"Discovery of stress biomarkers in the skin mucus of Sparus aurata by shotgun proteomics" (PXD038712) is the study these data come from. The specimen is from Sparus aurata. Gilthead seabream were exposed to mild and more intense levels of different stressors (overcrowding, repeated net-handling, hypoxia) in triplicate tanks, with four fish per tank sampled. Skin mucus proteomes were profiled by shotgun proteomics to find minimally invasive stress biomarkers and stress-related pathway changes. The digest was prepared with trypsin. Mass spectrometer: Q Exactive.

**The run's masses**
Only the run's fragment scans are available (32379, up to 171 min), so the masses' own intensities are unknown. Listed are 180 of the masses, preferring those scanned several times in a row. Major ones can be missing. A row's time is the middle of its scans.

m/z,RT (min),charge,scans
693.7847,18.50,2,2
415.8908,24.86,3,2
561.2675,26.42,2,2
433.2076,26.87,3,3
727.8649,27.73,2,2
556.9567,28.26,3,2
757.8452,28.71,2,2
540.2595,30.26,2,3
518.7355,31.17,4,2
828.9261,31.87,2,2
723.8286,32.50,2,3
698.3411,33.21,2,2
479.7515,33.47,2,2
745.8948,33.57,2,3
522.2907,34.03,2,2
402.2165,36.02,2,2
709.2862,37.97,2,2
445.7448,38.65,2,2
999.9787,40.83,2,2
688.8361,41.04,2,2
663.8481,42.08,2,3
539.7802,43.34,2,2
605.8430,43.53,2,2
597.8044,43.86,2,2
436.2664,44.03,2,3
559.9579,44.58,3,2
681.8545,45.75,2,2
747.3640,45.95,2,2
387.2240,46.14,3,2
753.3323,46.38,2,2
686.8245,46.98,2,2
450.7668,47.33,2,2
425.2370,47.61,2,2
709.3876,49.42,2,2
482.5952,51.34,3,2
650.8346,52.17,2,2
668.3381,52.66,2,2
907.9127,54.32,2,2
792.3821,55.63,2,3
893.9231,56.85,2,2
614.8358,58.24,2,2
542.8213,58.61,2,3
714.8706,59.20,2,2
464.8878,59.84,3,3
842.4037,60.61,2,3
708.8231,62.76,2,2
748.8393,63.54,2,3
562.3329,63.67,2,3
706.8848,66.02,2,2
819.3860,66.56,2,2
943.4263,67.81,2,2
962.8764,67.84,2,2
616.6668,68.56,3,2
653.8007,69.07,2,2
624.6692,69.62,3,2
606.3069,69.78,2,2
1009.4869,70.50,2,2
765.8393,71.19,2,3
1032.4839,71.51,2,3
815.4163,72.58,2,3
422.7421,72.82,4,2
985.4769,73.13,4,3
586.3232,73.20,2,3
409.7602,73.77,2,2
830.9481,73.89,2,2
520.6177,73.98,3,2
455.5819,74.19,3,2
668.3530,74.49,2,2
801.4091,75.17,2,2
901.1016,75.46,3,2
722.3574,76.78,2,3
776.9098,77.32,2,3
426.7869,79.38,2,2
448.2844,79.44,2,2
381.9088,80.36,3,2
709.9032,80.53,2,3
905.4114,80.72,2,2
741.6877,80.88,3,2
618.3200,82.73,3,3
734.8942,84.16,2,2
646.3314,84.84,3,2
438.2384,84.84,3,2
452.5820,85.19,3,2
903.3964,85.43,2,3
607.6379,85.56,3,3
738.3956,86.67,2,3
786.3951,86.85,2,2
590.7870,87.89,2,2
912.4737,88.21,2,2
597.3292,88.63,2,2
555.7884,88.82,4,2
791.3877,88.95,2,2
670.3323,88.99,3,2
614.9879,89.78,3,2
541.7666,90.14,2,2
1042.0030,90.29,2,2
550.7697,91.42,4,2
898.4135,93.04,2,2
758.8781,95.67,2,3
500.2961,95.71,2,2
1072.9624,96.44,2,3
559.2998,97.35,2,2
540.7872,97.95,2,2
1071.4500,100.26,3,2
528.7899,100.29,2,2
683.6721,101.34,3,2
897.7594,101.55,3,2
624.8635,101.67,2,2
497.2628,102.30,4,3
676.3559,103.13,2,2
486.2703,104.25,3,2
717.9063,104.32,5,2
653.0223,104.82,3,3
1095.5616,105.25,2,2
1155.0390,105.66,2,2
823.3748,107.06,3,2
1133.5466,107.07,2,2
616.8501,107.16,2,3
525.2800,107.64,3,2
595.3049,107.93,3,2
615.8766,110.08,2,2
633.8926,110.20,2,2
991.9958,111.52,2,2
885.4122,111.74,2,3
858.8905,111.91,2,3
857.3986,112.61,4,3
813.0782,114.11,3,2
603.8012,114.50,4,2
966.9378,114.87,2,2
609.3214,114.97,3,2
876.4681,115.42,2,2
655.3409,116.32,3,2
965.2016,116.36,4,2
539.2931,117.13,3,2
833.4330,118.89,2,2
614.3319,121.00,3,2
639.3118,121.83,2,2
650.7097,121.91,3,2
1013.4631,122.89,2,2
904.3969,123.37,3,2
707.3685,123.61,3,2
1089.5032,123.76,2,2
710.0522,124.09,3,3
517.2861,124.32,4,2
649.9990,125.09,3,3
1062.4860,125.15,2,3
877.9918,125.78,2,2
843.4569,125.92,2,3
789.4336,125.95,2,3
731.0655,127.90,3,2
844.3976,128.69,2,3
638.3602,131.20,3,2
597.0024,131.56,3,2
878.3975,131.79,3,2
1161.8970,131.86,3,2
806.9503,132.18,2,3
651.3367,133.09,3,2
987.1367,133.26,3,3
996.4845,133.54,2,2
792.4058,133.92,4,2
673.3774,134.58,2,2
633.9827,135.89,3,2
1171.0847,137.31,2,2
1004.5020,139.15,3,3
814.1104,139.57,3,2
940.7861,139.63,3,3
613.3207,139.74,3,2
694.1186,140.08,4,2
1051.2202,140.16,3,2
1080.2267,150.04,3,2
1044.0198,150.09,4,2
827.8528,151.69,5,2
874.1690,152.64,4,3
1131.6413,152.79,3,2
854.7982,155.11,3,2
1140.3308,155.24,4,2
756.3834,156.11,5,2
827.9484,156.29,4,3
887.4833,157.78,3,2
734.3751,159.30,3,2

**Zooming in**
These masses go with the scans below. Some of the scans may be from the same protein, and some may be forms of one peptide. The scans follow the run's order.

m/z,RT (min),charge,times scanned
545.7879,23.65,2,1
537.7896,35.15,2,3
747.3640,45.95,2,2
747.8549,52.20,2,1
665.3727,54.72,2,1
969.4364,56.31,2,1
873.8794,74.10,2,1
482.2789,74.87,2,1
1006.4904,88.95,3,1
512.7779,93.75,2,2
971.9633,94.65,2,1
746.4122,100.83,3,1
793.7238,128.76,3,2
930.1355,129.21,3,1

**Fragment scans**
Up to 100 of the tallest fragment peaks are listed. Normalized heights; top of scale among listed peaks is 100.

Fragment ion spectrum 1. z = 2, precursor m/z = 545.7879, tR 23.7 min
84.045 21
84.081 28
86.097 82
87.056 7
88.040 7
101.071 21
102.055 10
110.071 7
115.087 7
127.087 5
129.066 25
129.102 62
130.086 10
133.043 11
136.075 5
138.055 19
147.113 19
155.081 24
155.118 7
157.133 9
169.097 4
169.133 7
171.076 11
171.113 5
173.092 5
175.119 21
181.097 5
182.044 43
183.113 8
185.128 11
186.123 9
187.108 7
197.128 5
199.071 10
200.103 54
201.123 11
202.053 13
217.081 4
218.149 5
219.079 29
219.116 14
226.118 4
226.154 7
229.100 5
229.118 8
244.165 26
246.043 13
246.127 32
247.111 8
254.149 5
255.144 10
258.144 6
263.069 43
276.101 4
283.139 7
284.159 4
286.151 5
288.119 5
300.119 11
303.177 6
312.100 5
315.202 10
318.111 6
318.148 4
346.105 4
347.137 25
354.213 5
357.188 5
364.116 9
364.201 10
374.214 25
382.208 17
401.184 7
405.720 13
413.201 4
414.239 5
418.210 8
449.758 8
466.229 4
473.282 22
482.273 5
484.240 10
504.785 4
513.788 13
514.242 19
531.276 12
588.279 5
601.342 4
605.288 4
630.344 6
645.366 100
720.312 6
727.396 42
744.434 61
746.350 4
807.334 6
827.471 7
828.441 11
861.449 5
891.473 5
Suggested sequence: GAAM[Oxidation]VTAVAQR
P(correct): 99%
From: Phosphotransferase (LOC115594786, A0A671VAV2)
What each peak is: [(84.045, "Q-NH3 immonium"), (101.071, "a(2)"), (129.066, "b(2)"), (175.119, "y(1)"), (200.103, "b(3)"), (283.139, "b(4)-CH4SO"), (286.151, "y(2)-NH3"), (303.177, "y(2)"), (318.148, "internal AM[Oxidation]V"), (347.137, "b(4)"), (357.188, "y(3)-NH3"), (374.214, "y(3)"), (382.208, "b(5)-CH4SO"), (473.282, "y(4)"), (513.788, "precursor-CH4SO++"), (645.366, "y(6)"), (744.434, "y(7)"), (827.471, "y(8)-CH4SO"), (891.473, "y(8)")]

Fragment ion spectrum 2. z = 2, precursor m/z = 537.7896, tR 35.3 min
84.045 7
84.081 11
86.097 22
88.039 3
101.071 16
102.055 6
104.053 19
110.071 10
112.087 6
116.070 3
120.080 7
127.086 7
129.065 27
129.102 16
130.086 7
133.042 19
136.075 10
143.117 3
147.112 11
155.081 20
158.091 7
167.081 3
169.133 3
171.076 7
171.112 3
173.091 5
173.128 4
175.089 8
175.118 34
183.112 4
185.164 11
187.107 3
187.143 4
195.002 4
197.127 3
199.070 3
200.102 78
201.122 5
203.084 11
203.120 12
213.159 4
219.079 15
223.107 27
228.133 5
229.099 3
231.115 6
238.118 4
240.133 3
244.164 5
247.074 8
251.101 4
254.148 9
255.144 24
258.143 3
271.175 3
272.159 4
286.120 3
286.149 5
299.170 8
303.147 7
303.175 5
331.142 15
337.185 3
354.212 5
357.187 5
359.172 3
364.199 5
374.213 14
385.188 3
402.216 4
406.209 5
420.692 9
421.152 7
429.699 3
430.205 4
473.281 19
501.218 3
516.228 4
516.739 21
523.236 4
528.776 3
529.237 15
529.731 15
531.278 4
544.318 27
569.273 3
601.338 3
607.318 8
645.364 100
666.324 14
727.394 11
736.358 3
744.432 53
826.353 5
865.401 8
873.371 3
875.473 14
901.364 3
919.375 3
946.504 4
Relative to scan 1, this peptide measures about 16.00 Da lighter. Recurring here: scan 1's b(2), b(3), y(1), y(2), y(3), y(4), y(6) and y(7). Shifted by that mass: scan 1's b(4) to 331.142, y(8) to 875.473.
Suggested sequence: GAAMVTAVAQR
P(correct): 99%
From: Phosphotransferase (LOC115594786, A0A671VAV2)
What each peak is: [(84.045, "Q-NH3 immonium"), (101.071, "a(2)"), (104.053, "M immonium"), (112.087, "R-NH3 immonium"), (129.065, "b(2)"), (143.117, "internal AV-CO"), (155.081, "internal TA-H2O"), (158.091, "y(1)-NH3"), (171.112, "internal AV"), (173.091, "internal TA"), (173.128, "internal VT-CO"), (175.089, "internal AM-CO"), (175.118, "y(1)"), (183.112, "internal VT-H2O"), (200.102, "b(3)"), (201.122, "internal VT"), (203.084, "internal AM"), (203.120, "internal MV-CO"), (231.115, "internal MV"), (254.148, "internal VTA-H2O"), (272.159, "internal VTA"), (286.149, "y(2)-NH3"), (299.170, "internal VAQ"), (303.147, "a(4)"), (303.175, "y(2)"), (331.142, "b(4)"), (357.187, "y(3)-NH3"), (374.213, "y(3)"), (402.216, "a(5)"), (430.205, "b(5)"), (473.281, "y(4)"), (528.776, "precursor-H2O++"), (544.318, "y(5)"), (645.364, "y(6)"), (744.432, "y(7)"), (875.473, "y(8)"), (946.504, "y(9)")]

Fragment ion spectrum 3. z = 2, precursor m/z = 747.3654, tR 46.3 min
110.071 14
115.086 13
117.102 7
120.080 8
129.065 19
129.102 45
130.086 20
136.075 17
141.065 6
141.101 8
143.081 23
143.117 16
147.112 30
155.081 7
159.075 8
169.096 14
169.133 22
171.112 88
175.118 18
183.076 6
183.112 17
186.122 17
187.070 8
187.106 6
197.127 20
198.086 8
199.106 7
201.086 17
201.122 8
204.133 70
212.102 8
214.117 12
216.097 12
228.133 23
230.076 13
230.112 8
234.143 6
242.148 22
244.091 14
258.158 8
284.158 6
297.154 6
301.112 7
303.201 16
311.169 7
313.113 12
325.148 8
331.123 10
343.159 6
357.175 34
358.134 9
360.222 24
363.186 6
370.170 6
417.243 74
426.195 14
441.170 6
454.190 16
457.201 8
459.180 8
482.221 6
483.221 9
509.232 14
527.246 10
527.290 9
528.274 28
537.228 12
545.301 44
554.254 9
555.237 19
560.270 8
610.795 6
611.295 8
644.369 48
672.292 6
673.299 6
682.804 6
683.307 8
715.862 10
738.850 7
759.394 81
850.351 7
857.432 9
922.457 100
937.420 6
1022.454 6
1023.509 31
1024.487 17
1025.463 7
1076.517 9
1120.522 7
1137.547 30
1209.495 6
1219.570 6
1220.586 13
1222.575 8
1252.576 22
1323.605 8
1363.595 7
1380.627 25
Suggested sequence: IGADNTYDVQGGVGK
P(correct): 99%
From: Uncharacterized protein (A0A671VBW7)
What each peak is: [(129.065, "internal GA"), (129.102, "y(1)-H2O"), (130.086, "y(1)-NH3"), (136.075, "Y immonium"), (143.117, "a(2)"), (147.112, "y(1)"), (159.075, "internal AD-CO"), (171.112, "b(2)"), (186.122, "y(2)-H2O"), (187.070, "internal AD"), (187.106, "y(2)-NH3"), (198.086, "internal NT-H2O"), (204.133, "y(2)"), (214.117, "internal GGV"), (216.097, "internal NT"), (228.133, "internal VQ"), (230.076, "internal DN"), (242.148, "b(3)"), (244.091, "internal GAD"), (301.112, "internal ADN"), (303.201, "y(3)"), (313.113, "internal DNT-H2O"), (331.123, "internal DNT"), (343.159, "internal DVQ"), (357.175, "b(4)"), (358.134, "internal GADN"), (360.222, "y(4)"), (417.243, "y(5)"), (454.190, "b(5)-NH3"), (528.274, "y(6)-NH3"), (545.301, "y(6)"), (554.254, "b(6)-H2O"), (555.237, "b(6)-NH3"), (560.270, "y(11)-H2O++"), (644.369, "y(7)"), (738.850, "precursor-NH3++"), (759.394, "y(8)"), (850.351, "b(8)"), (922.457, "y(9)"), (1023.509, "y(10)"), (1120.522, "y(11)-NH3"), (1137.547, "y(11)"), (1252.576, "y(12)"), (1323.605, "y(13)"), (1363.595, "y(14)-NH3"), (1380.627, "y(14)")]

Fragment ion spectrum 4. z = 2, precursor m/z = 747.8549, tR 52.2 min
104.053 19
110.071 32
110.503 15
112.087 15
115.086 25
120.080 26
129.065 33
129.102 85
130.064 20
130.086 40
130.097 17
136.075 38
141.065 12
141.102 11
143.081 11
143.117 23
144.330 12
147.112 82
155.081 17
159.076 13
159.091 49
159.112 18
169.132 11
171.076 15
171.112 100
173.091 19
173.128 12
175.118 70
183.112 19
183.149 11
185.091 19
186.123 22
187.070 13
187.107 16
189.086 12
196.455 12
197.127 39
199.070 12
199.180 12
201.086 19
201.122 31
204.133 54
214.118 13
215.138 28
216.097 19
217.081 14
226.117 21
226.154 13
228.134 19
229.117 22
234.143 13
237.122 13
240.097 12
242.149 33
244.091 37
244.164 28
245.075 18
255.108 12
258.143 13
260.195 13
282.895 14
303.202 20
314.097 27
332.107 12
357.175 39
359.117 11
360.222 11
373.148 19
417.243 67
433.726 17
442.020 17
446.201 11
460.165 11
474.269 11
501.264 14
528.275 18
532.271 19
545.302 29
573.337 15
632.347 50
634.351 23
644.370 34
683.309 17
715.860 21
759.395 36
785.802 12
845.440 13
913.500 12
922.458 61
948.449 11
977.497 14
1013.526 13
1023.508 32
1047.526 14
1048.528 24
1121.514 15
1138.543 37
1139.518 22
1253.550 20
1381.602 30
Compared with scan 3, the neutral mass is about 0.98 Da heavier. The peaks in common include scan 3's y(3), y(4), y(5), y(6), y(7), y(8), y(9) and y(10). Shifted by that mass: scan 3's y(12) to 1253.550.
Suggested sequence: IGADN[Deamidated]TYDVQGGVGK
P(correct): 99%
From: Uncharacterized protein (A0A671VBW7)
What each peak is: [(129.102, "y(1)-H2O"), (130.086, "y(1)-NH3"), (136.075, "Y immonium"), (143.117, "a(2)"), (147.112, "y(1)"), (171.112, "b(2)"), (186.123, "y(2)-H2O"), (187.107, "y(2)-NH3"), (204.133, "y(2)"), (214.118, "internal GGV"), (242.149, "b(3)"), (244.091, "internal GAD"), (303.202, "y(3)"), (314.097, "internal DN[Deamidated]T-H2O"), (332.107, "internal DN[Deamidated]T"), (357.175, "b(4)"), (359.117, "internal GADN[Deamidated]"), (360.222, "y(4)"), (417.243, "y(5)"), (528.275, "y(6)-NH3"), (545.302, "y(6)"), (644.370, "y(7)"), (759.395, "y(8)"), (922.458, "y(9)"), (1023.508, "y(10)"), (1121.514, "y(11)-NH3"), (1253.550, "y(12)")]

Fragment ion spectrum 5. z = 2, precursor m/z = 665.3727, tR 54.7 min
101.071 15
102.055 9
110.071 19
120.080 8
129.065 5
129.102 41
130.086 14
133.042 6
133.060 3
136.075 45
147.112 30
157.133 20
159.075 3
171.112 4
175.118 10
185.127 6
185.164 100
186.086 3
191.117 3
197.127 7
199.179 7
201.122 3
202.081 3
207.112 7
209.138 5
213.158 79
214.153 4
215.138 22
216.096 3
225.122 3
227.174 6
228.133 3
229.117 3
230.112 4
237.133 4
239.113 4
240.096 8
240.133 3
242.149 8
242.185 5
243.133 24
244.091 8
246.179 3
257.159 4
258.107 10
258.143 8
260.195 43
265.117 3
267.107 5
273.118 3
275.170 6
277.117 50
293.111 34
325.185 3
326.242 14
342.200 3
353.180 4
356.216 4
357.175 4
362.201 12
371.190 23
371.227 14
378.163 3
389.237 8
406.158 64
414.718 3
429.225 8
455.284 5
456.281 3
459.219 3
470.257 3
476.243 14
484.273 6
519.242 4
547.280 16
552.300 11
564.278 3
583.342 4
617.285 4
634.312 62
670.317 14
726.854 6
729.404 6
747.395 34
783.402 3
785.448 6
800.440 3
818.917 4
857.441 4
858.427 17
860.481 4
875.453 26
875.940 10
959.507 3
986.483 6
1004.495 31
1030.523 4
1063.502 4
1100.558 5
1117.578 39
Suggested sequence: VILEQISANSQK
P(correct): 99%
From: Family with sequence similarity 83 member Hb (fam83hb, A0A671UF93)
What each peak is: [(101.071, "Q immonium"), (102.055, "E immonium"), (129.102, "y(1)-H2O"), (130.086, "y(1)-NH3"), (147.112, "y(1)"), (159.075, "internal SA"), (185.164, "a(2)"), (186.086, "internal AN"), (199.179, "internal IL-CO"), (201.122, "internal IS"), (202.081, "internal NS"), (213.158, "b(2)"), (214.153, "internal QI-CO"), (215.138, "internal LE-CO"), (216.096, "internal SQ"), (225.122, "internal LE-H2O"), (227.174, "internal IL"), (230.112, "internal EQ-CO"), (240.096, "internal EQ-H2O"), (242.149, "internal QI"), (243.133, "internal LE"), (257.159, "y(2)-H2O"), (258.107, "internal EQ"), (258.143, "y(2)-NH3"), (273.118, "internal SAN"), (275.170, "y(2)"), (326.242, "b(3)"), (353.180, "internal LEQ-H2O"), (356.216, "internal ILE"), (362.201, "y(3)"), (371.190, "internal LEQ"), (429.225, "y(8)-H2O++"), (455.284, "b(4)"), (459.219, "y(4)-NH3"), (476.243, "y(4)"), (484.273, "internal ILEQ"), (547.280, "y(5)"), (583.342, "b(5)"), (617.285, "y(6)-NH3"), (634.312, "y(6)"), (747.395, "y(7)"), (857.441, "y(8)-H2O"), (858.427, "y(8)-NH3"), (875.453, "y(8)"), (986.483, "y(9)-H2O"), (1004.495, "y(9)"), (1100.558, "y(10)-NH3"), (1117.578, "y(10)")]

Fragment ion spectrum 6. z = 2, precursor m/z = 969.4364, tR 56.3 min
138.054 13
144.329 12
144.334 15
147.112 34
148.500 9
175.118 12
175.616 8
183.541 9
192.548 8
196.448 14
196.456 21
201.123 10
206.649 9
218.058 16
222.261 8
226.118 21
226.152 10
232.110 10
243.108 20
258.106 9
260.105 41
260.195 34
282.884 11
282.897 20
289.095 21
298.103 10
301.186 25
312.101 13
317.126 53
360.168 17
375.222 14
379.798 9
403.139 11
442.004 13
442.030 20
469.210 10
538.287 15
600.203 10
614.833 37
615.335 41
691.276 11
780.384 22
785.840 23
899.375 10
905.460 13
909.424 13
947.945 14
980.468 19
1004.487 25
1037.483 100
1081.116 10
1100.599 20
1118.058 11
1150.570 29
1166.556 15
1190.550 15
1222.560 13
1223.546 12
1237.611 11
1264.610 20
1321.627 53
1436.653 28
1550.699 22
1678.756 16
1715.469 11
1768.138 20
Suggested sequence: VC[Carbamidomethyl]GANDGNIGAENQYDIK
P(correct): 99%
From: Uncharacterized protein (A0A671VBW7)
What each peak is: [(147.112, "y(1)"), (218.058, "internal C[Carbamidomethyl]G"), (232.110, "a(2)"), (243.108, "internal NQ"), (258.106, "internal GAE"), (260.105, "b(2)"), (260.195, "y(2)"), (289.095, "internal C[Carbamidomethyl]GA"), (317.126, "b(3)"), (375.222, "y(3)"), (403.139, "internal C[Carbamidomethyl]GAN"), (538.287, "y(4)"), (600.203, "b(6)-NH3"), (780.384, "y(6)"), (909.424, "y(7)"), (980.468, "y(8)"), (1037.483, "y(9)"), (1150.570, "y(10)"), (1264.610, "y(11)"), (1321.627, "y(12)"), (1436.653, "y(13)"), (1550.699, "y(14)"), (1678.756, "y(16)")]

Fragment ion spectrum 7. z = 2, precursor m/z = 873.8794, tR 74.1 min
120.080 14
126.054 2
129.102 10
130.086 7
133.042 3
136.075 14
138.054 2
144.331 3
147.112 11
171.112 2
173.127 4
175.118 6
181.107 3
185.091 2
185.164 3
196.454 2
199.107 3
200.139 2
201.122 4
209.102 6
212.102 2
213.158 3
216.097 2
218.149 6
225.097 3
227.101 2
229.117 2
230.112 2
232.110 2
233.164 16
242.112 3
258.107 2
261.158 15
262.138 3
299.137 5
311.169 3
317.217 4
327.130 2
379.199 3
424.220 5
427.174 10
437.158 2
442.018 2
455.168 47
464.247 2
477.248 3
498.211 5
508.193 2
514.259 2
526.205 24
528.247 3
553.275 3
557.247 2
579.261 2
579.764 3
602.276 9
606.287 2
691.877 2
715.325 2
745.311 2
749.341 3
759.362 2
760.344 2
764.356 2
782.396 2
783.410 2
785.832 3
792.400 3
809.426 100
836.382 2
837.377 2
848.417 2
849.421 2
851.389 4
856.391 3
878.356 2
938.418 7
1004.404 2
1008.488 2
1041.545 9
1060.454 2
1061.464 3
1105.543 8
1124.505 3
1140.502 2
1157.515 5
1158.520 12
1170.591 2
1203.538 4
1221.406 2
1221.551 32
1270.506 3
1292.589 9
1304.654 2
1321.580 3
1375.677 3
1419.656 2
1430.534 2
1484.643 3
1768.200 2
Suggested sequence: [Acetyl]-SGMHAPWSSGTEC[Carbamidomethyl]VAK
P(correct): 99%
From: Tyrosine-protein kinase (CSK, A0A671Y0V6)
What each peak is: [(129.102, "y(1)-H2O"), (130.086, "y(1)-NH3"), (133.042, "C(cam) immonium"), (147.112, "y(1)"), (200.139, "y(2)-H2O"), (201.122, "y(2)-NH3"), (218.149, "y(2)"), (317.217, "y(3)"), (427.174, "a(4)"), (437.158, "b(4)-H2O"), (455.168, "b(4)"), (477.248, "y(4)"), (498.211, "a(5)"), (508.193, "b(5)-H2O"), (526.205, "b(5)"), (602.276, "y(11)-H2O++"), (606.287, "y(5)"), (715.325, "y(13)++"), (764.356, "y(7)"), (851.389, "y(8)"), (878.356, "b(8)-H2O"), (938.418, "y(9)"), (1124.505, "y(10)"), (1203.538, "y(11)-H2O"), (1221.551, "y(11)"), (1270.506, "b(12)"), (1292.589, "y(12)"), (1430.534, "b(13)")]
Probably mixed in: VTQGQEPPHFVSM[Oxidation]FK, charge 2, m/z 874.43; its peaks: b(5) 514.259, y(4) 528.247, y(8) 1008.488, y(9) 1105.543, y(12) 1419.656

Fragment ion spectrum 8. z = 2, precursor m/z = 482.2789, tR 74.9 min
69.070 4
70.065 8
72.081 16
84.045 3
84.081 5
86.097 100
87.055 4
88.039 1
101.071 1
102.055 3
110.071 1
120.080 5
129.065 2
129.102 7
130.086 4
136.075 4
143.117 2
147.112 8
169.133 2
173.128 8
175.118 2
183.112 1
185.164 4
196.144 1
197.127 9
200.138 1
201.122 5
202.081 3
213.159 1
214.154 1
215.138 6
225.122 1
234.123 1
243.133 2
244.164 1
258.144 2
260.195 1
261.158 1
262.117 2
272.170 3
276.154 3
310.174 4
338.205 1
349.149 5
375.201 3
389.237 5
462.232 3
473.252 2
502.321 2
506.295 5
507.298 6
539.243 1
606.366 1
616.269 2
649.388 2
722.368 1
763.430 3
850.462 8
Suggested sequence: ISNFLLEK
P(correct): 99%
From: Osteoclast-stimulating factor 1 (myo1eb, A0A671UE07)
What each peak is: [(84.045, "E-H2O immonium"), (84.081, "K-NH3 immonium"), (86.097, "L/I immonium"), (87.055, "N immonium"), (102.055, "E immonium"), (120.080, "F immonium"), (129.102, "y(1)-H2O"), (130.086, "y(1)-NH3"), (147.112, "y(1)"), (173.128, "a(2)"), (183.112, "b(2)-H2O"), (201.122, "b(2)"), (202.081, "internal SN"), (215.138, "internal LE-CO"), (225.122, "internal LE-H2O"), (234.123, "internal NF-CO"), (243.133, "internal LE"), (258.144, "y(2)-H2O"), (261.158, "internal FL"), (262.117, "internal NF"), (276.154, "y(2)"), (349.149, "internal SNF"), (375.201, "internal NFL"), (389.237, "y(3)"), (462.232, "b(4)"), (502.321, "y(4)"), (649.388, "y(5)"), (763.430, "y(6)"), (850.462, "y(7)")]

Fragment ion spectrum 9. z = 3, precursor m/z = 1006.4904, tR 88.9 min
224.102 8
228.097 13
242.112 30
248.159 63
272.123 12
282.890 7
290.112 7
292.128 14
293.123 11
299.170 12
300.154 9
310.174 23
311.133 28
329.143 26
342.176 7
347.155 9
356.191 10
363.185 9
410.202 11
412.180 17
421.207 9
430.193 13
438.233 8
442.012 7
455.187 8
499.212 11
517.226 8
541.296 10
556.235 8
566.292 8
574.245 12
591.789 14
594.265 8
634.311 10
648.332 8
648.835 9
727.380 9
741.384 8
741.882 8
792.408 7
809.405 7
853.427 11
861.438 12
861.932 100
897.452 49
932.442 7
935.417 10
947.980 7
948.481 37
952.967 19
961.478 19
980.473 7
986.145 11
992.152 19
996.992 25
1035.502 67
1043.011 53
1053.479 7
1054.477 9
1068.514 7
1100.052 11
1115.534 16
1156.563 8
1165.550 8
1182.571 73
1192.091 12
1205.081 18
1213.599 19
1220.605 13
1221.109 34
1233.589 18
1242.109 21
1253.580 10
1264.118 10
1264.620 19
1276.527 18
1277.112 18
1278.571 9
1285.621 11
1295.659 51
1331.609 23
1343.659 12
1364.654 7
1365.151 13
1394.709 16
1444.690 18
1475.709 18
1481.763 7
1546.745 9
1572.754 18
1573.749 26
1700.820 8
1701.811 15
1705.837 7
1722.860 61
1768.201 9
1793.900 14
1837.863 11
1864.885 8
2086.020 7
Suggested sequence: TSTGTSGPSR[Deamidated]YQAPGSSVLFSSNLRDDTK
P(correct): 99%
From: Family with sequence similarity 83 member Hb (fam83hb, A0A671UF93)
What each peak is: [(224.102, "internal SGP-H2O"), (242.112, "internal SGP"), (248.159, "y(2)"), (272.123, "b(3)-H2O"), (292.128, "internal YQ"), (329.143, "b(4)-H2O"), (342.176, "internal PSR[Deamidated]"), (347.155, "b(4)"), (363.185, "y(3)"), (430.193, "b(5)-H2O"), (517.226, "b(6)-H2O"), (541.296, "internal PGSSVL"), (574.245, "b(7)-H2O"), (591.789, "y(10)++"), (634.311, "y(5)"), (648.332, "y(11)++"), (648.835, "y(11)++ isotope"), (741.384, "y(13)++"), (741.882, "y(13)++ isotope"), (853.427, "y(16)-NH3++"), (861.438, "y(7)"), (861.932, "y(16)++"), (897.452, "y(17)++"), (948.481, "y(8)"), (952.967, "y(18)-NH3++"), (961.478, "y(18)++"), (1035.502, "y(9)"), (1043.011, "y(19)++"), (1156.563, "y(21)-NH3++"), (1165.550, "y(10)-NH3"), (1182.571, "y(10)"), (1205.081, "y(22)-NH3++"), (1213.599, "y(22)++"), (1233.589, "y(23)-NH3++"), (1242.109, "y(23)++"), (1277.112, "y(24)-NH3++"), (1285.621, "y(24)++"), (1295.659, "y(11)"), (1364.654, "y(26)++"), (1365.151, "y(26)++ isotope"), (1394.709, "y(12)"), (1481.763, "y(13)"), (1705.837, "y(16)-NH3"), (1722.860, "y(16)"), (1793.900, "y(17)")]

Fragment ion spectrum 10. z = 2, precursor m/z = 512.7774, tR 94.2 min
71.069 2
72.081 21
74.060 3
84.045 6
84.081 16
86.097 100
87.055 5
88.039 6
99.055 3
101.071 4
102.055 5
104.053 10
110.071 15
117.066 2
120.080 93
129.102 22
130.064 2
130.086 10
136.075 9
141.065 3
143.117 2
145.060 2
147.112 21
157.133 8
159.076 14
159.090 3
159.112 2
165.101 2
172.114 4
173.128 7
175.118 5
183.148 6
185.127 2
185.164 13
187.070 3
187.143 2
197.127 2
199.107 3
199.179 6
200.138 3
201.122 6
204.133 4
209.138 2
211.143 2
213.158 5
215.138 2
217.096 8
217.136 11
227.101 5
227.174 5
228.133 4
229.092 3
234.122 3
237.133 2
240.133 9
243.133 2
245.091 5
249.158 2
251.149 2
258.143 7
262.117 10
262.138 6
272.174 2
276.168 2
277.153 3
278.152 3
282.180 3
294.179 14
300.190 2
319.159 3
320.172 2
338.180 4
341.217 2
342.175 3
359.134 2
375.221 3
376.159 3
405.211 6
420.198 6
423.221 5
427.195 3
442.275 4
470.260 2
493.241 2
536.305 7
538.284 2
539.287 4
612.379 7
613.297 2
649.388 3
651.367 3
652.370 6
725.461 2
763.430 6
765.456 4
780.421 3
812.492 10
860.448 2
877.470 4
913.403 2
Suggested sequence: FNNLLEFK
P(correct): 99%
From: Osteoclast-stimulating factor 1 (myo1eb, A0A671UE07)
What each peak is: [(84.045, "E-H2O immonium"), (84.081, "K-NH3 immonium"), (86.097, "L/I immonium"), (87.055, "N immonium"), (102.055, "E immonium"), (120.080, "F immonium"), (129.102, "y(1)-H2O"), (130.086, "y(1)-NH3"), (147.112, "y(1)"), (199.179, "internal LL-CO"), (200.138, "internal NL-CO"), (215.138, "internal LE-CO"), (227.174, "internal LL"), (228.133, "internal NL"), (229.092, "internal NN"), (234.122, "a(2)"), (243.133, "internal LE"), (245.091, "b(2)-NH3"), (262.117, "b(2)"), (276.168, "y(2)-H2O"), (277.153, "y(2)-NH3"), (294.179, "y(2)"), (341.217, "internal NLL"), (342.175, "internal NNL"), (359.134, "b(3)-NH3"), (376.159, "b(3)"), (405.211, "y(3)-H2O"), (423.221, "y(3)"), (470.260, "internal NLLE"), (536.305, "y(4)"), (649.388, "y(5)"), (763.430, "y(6)"), (860.448, "y(7)-NH3"), (877.470, "y(7)")]
Probably mixed in: VLSIGLPVAR, charge 2, m/z 512.83; its peaks: y(1) 175.118, b(2) 213.158, b(3) 300.190, y(4) 442.275, y(6) 612.379, y(7) 725.461, y(8) 812.492

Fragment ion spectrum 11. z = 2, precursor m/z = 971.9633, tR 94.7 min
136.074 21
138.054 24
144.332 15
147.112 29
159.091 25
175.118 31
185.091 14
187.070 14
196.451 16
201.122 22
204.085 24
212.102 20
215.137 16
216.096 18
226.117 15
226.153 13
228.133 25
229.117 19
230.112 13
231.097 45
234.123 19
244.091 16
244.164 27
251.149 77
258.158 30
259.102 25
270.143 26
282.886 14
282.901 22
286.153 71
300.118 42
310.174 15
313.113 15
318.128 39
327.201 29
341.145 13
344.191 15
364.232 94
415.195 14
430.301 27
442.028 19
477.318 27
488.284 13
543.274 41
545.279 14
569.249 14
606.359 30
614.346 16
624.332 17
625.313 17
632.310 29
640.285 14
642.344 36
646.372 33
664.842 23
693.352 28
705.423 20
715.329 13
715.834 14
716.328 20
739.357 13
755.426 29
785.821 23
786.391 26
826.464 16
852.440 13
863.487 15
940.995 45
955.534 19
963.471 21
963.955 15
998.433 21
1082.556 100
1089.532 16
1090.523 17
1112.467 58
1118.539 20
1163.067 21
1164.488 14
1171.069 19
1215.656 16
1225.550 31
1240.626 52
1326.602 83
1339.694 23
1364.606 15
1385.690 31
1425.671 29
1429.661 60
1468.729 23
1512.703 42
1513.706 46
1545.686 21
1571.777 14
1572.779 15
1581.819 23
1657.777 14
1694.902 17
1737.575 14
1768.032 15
Suggested sequence: TESISVTLNTEQAC[Carbamidomethyl]FSR
P(correct): 99%
From: Osteoclast-stimulating factor 1 (myo1eb, A0A671UE07)
What each peak is: [(175.118, "y(1)"), (231.097, "b(2)"), (300.118, "b(3)-H2O"), (318.128, "b(3)"), (569.249, "y(4)"), (640.285, "y(5)"), (998.433, "y(8)"), (1112.467, "y(9)"), (1225.550, "y(10)"), (1326.602, "y(11)"), (1425.671, "y(12)"), (1512.703, "y(13)"), (1513.706, "y(13) isotope")]

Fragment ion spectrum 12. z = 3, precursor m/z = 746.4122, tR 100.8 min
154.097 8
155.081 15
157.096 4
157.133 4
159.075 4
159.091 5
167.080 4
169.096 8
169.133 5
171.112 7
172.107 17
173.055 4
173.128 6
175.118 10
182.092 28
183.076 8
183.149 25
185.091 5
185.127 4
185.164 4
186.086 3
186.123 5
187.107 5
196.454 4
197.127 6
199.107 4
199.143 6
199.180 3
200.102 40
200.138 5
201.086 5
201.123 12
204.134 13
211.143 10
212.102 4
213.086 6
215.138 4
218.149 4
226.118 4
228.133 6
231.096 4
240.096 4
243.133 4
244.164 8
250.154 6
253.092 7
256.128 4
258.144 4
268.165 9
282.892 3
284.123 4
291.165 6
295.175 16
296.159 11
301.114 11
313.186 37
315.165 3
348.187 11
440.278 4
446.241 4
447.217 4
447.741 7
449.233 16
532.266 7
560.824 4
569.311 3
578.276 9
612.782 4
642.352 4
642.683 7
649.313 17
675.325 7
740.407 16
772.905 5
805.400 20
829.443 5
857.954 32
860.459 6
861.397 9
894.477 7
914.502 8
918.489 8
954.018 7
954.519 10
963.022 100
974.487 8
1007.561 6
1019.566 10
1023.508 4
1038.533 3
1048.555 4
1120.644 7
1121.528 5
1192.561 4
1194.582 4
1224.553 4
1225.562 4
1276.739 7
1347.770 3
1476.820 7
Suggested sequence: QAIPIGLQNRDIIGVAETGSGK
P(correct): 99%
From: Probable ATP-dependent RNA helicase DDX23 (DDX23, A0A671VTA5)
What each peak is: [(157.096, "internal GV"), (157.133, "internal AI-CO"), (159.075, "internal TG"), (171.112, "internal IG"), (172.107, "a(2)"), (182.092, "b(2)-H2O"), (183.076, "b(2)-NH3"), (183.149, "internal IP-CO"), (185.127, "internal AI"), (186.123, "y(2)-H2O"), (187.107, "y(2)-NH3"), (200.102, "b(2)"), (201.086, "internal AE"), (204.134, "y(2)"), (211.143, "internal IP"), (213.086, "internal ET-H2O"), (228.133, "internal GVA"), (231.096, "internal ET"), (268.165, "internal PIG"), (291.165, "y(3)"), (295.175, "b(3)-H2O"), (296.159, "b(3)-NH3"), (313.186, "b(3)"), (348.187, "y(4)"), (449.233, "y(5)"), (578.276, "y(6)"), (642.352, "y(19)+++"), (642.683, "y(19)+++ isotope"), (649.313, "y(7)"), (740.407, "precursor-H2O+++"), (772.905, "y(15)++"), (805.400, "y(9)"), (829.443, "y(16)++"), (857.954, "y(17)++"), (914.502, "y(18)++"), (918.489, "y(10)"), (954.018, "y(19)-H2O++"), (954.519, "y(19)-H2O++ isotope"), (963.022, "y(19)++"), (1019.566, "y(20)++")]

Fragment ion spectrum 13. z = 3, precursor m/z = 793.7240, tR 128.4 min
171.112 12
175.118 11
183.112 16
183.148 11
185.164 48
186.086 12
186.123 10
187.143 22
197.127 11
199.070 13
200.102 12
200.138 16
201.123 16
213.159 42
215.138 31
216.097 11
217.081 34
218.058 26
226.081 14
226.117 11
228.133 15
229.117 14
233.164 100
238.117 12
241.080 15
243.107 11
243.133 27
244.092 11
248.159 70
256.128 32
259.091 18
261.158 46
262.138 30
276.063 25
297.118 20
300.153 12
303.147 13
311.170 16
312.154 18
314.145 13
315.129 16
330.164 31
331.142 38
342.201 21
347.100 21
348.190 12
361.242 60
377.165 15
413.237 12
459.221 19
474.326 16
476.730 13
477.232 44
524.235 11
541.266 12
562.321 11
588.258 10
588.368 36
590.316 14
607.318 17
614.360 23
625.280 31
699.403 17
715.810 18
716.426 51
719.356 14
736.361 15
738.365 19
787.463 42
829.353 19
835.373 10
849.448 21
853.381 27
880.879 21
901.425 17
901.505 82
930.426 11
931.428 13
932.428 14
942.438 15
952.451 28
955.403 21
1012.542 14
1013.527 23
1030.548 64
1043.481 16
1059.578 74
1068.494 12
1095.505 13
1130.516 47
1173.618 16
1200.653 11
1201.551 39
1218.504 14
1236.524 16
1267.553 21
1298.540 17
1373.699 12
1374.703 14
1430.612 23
Suggested sequence: FISEIEEEDSGLENAQNILTK
P(correct): 99%
From: Phosphotransferase (LOC115594786, A0A671VAV2)
What each peak is: [(233.164, "a(2)"), (248.159, "y(2)"), (261.158, "b(2)"), (297.118, "internal ENA-H2O"), (300.153, "internal GLE"), (312.154, "internal ISE-H2O"), (314.145, "internal NAQ"), (315.129, "internal ENA"), (330.164, "internal ISE"), (348.190, "b(3)"), (361.242, "y(3)"), (459.221, "b(4)-H2O"), (474.326, "y(4)"), (477.232, "b(4)"), (562.321, "a(5)"), (588.368, "y(5)"), (590.316, "b(5)"), (699.403, "y(6)-NH3"), (716.426, "y(6)"), (719.356, "b(6)"), (787.463, "y(7)"), (901.505, "y(8)"), (1012.542, "y(9)-H2O"), (1013.527, "y(9)-NH3"), (1030.548, "y(9)"), (1200.653, "y(11)"), (1218.504, "b(11)-H2O"), (1236.524, "b(11)")]

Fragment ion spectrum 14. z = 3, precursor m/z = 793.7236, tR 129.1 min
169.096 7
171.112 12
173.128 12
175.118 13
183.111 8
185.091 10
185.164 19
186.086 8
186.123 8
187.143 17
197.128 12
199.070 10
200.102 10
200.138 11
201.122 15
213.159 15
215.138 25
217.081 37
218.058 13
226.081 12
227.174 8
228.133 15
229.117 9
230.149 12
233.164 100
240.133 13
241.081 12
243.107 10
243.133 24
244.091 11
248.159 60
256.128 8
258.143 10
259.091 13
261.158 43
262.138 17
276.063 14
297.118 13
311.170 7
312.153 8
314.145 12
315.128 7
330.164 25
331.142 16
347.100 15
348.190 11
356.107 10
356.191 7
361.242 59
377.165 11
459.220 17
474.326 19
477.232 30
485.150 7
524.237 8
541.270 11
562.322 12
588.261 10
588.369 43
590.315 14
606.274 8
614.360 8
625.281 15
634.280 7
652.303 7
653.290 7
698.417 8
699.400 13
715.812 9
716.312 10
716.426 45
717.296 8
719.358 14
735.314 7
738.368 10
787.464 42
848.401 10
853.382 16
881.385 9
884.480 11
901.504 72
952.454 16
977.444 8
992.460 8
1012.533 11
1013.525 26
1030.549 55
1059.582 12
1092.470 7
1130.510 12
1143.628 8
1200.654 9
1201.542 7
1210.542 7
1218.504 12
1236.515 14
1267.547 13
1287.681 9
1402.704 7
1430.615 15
Same precursor as scan 13. Recurring here: that scan's y(3), y(4), y(5), y(6), y(7), y(8), y(9) and y(11).
Suggested sequence: FISEIEEEDSGLENAQNILTK
P(correct): 99%
From: Phosphotransferase (LOC115594786, A0A671VAV2)
What each peak is: [(171.112, "internal GL"), (173.128, "internal IS-CO"), (183.111, "internal IS-H2O"), (186.086, "internal NA"), (187.143, "internal LT-CO"), (197.128, "internal LT-H2O"), (199.070, "internal SE-H2O"), (200.102, "internal AQ"), (200.138, "internal NI-CO"), (201.122, "internal IS"), (215.138, "internal LT"), (217.081, "internal SE"), (226.081, "internal EN-H2O"), (227.174, "internal IL"), (228.133, "internal NI"), (230.149, "y(2)-H2O"), (233.164, "a(2)"), (240.133, "internal SGL-H2O"), (241.081, "internal EE-H2O"), (243.107, "internal QN"), (243.133, "internal EI"), (244.091, "internal EN"), (248.159, "y(2)"), (258.143, "internal SGL"), (259.091, "internal EE"), (261.158, "b(2)"), (297.118, "internal ENA-H2O"), (312.153, "internal ISE-H2O"), (314.145, "internal NAQ"), (315.128, "internal ENA"), (330.164, "internal ISE"), (348.190, "b(3)"), (356.191, "internal QNI"), (361.242, "y(3)"), (459.220, "b(4)-H2O"), (474.326, "y(4)"), (477.232, "b(4)"), (562.322, "a(5)"), (588.369, "y(5)"), (590.315, "b(5)"), (698.417, "y(6)-H2O"), (699.400, "y(6)-NH3"), (716.426, "y(6)"), (719.358, "b(6)"), (787.464, "y(7)"), (848.401, "b(7)"), (884.480, "y(8)-NH3"), (901.504, "y(8)"), (977.444, "b(8)"), (1012.533, "y(9)-H2O"), (1013.525, "y(9)-NH3"), (1030.549, "y(9)"), (1092.470, "b(9)"), (1143.628, "y(10)"), (1200.654, "y(11)"), (1218.504, "b(11)-H2O"), (1236.515, "b(11)"), (1287.681, "y(12)"), (1402.704, "y(13)")]

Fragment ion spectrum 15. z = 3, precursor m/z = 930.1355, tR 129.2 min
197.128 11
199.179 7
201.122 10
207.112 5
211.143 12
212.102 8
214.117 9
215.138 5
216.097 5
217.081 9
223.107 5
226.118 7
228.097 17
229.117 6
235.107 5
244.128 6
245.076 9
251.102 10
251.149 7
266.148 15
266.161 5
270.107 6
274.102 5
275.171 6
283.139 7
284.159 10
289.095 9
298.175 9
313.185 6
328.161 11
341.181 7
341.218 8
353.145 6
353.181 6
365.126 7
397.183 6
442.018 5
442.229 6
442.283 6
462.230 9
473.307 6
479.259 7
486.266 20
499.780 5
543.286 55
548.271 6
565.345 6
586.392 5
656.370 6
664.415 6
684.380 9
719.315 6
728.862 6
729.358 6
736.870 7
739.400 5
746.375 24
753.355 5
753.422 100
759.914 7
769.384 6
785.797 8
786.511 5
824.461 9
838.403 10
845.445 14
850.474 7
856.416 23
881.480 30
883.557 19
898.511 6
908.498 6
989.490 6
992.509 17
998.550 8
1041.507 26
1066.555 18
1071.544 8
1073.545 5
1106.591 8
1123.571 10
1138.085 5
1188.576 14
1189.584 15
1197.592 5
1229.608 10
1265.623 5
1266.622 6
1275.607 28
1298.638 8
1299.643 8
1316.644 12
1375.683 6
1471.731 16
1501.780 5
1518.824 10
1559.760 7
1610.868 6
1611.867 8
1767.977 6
Suggested sequence: no reliable match
A peptide near this m/z would explain some peaks: SEGDGFC[Carbamidomethyl]LFVGNLNSNK, charge 2, m/z 929.43; its peaks: b(2) 217.081, b(3) 274.102, y(4) 462.230, y(7) 746.375, y(8) 845.445, y(9) 992.509, y(11) 1265.623

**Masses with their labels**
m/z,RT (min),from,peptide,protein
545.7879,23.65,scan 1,GAAM[Oxidation]VTAVAQR,Phosphotransferase (A0A671VAV2)
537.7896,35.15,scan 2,GAAMVTAVAQR,Phosphotransferase (A0A671VAV2)
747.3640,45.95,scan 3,IGADNTYDVQGGVGK,Uncharacterized protein (A0A671VBW7)
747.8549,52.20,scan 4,IGADN[Deamidated]TYDVQGGVGK,Uncharacterized protein (A0A671VBW7)
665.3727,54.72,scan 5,VILEQISANSQK,fam83hb
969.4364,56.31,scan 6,VC[Carbamidomethyl]GANDGNIGAENQYDIK,Uncharacterized protein (A0A671VBW7)
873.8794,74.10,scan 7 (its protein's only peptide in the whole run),[Acetyl]-SGMHAPWSSGTEC[Carbamidomethyl]VAK,CSK (rests on one peptide)
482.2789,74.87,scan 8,ISNFLLEK,myo1eb
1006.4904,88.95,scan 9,TSTGTSGPSR[Deamidated]YQAPGSSVLFSSNLRDDTK,fam83hb
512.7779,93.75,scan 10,FNNLLEFK,myo1eb
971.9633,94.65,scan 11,TESISVTLNTEQAC[Carbamidomethyl]FSR,myo1eb
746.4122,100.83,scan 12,QAIPIGLQNRDIIGVAETGSGK,DDX23
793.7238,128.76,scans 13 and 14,FISEIEEEDSGLENAQNILTK,Phosphotransferase (A0A671VAV2)
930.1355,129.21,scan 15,unknown,-

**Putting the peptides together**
- Scans 1, 2, 13 and 14: 2 peptides of Phosphotransferase (LOC115594786, A0A671VAV2). These scans cover residues 306-326 and 418-428 of its 455 residues.
- Scans 3, 4 and 6: 2 peptides of Uncharacterized protein (A0A671VBW7). These scans cover residues 19-33 and 45-62 of its 95 residues.
- Scans 5 and 9: 2 peptides of Family with sequence similarity 83 member Hb (fam83hb, A0A671UF93). These scans cover residues 1092-1132 of its 1202 residues.
- Scans 8, 10 and 11: 3 peptides of Osteoclast-stimulating factor 1 (myo1eb, A0A671UE07). These scans cover residues 187-194, 334-350 and 871-878 of its 1109 residues.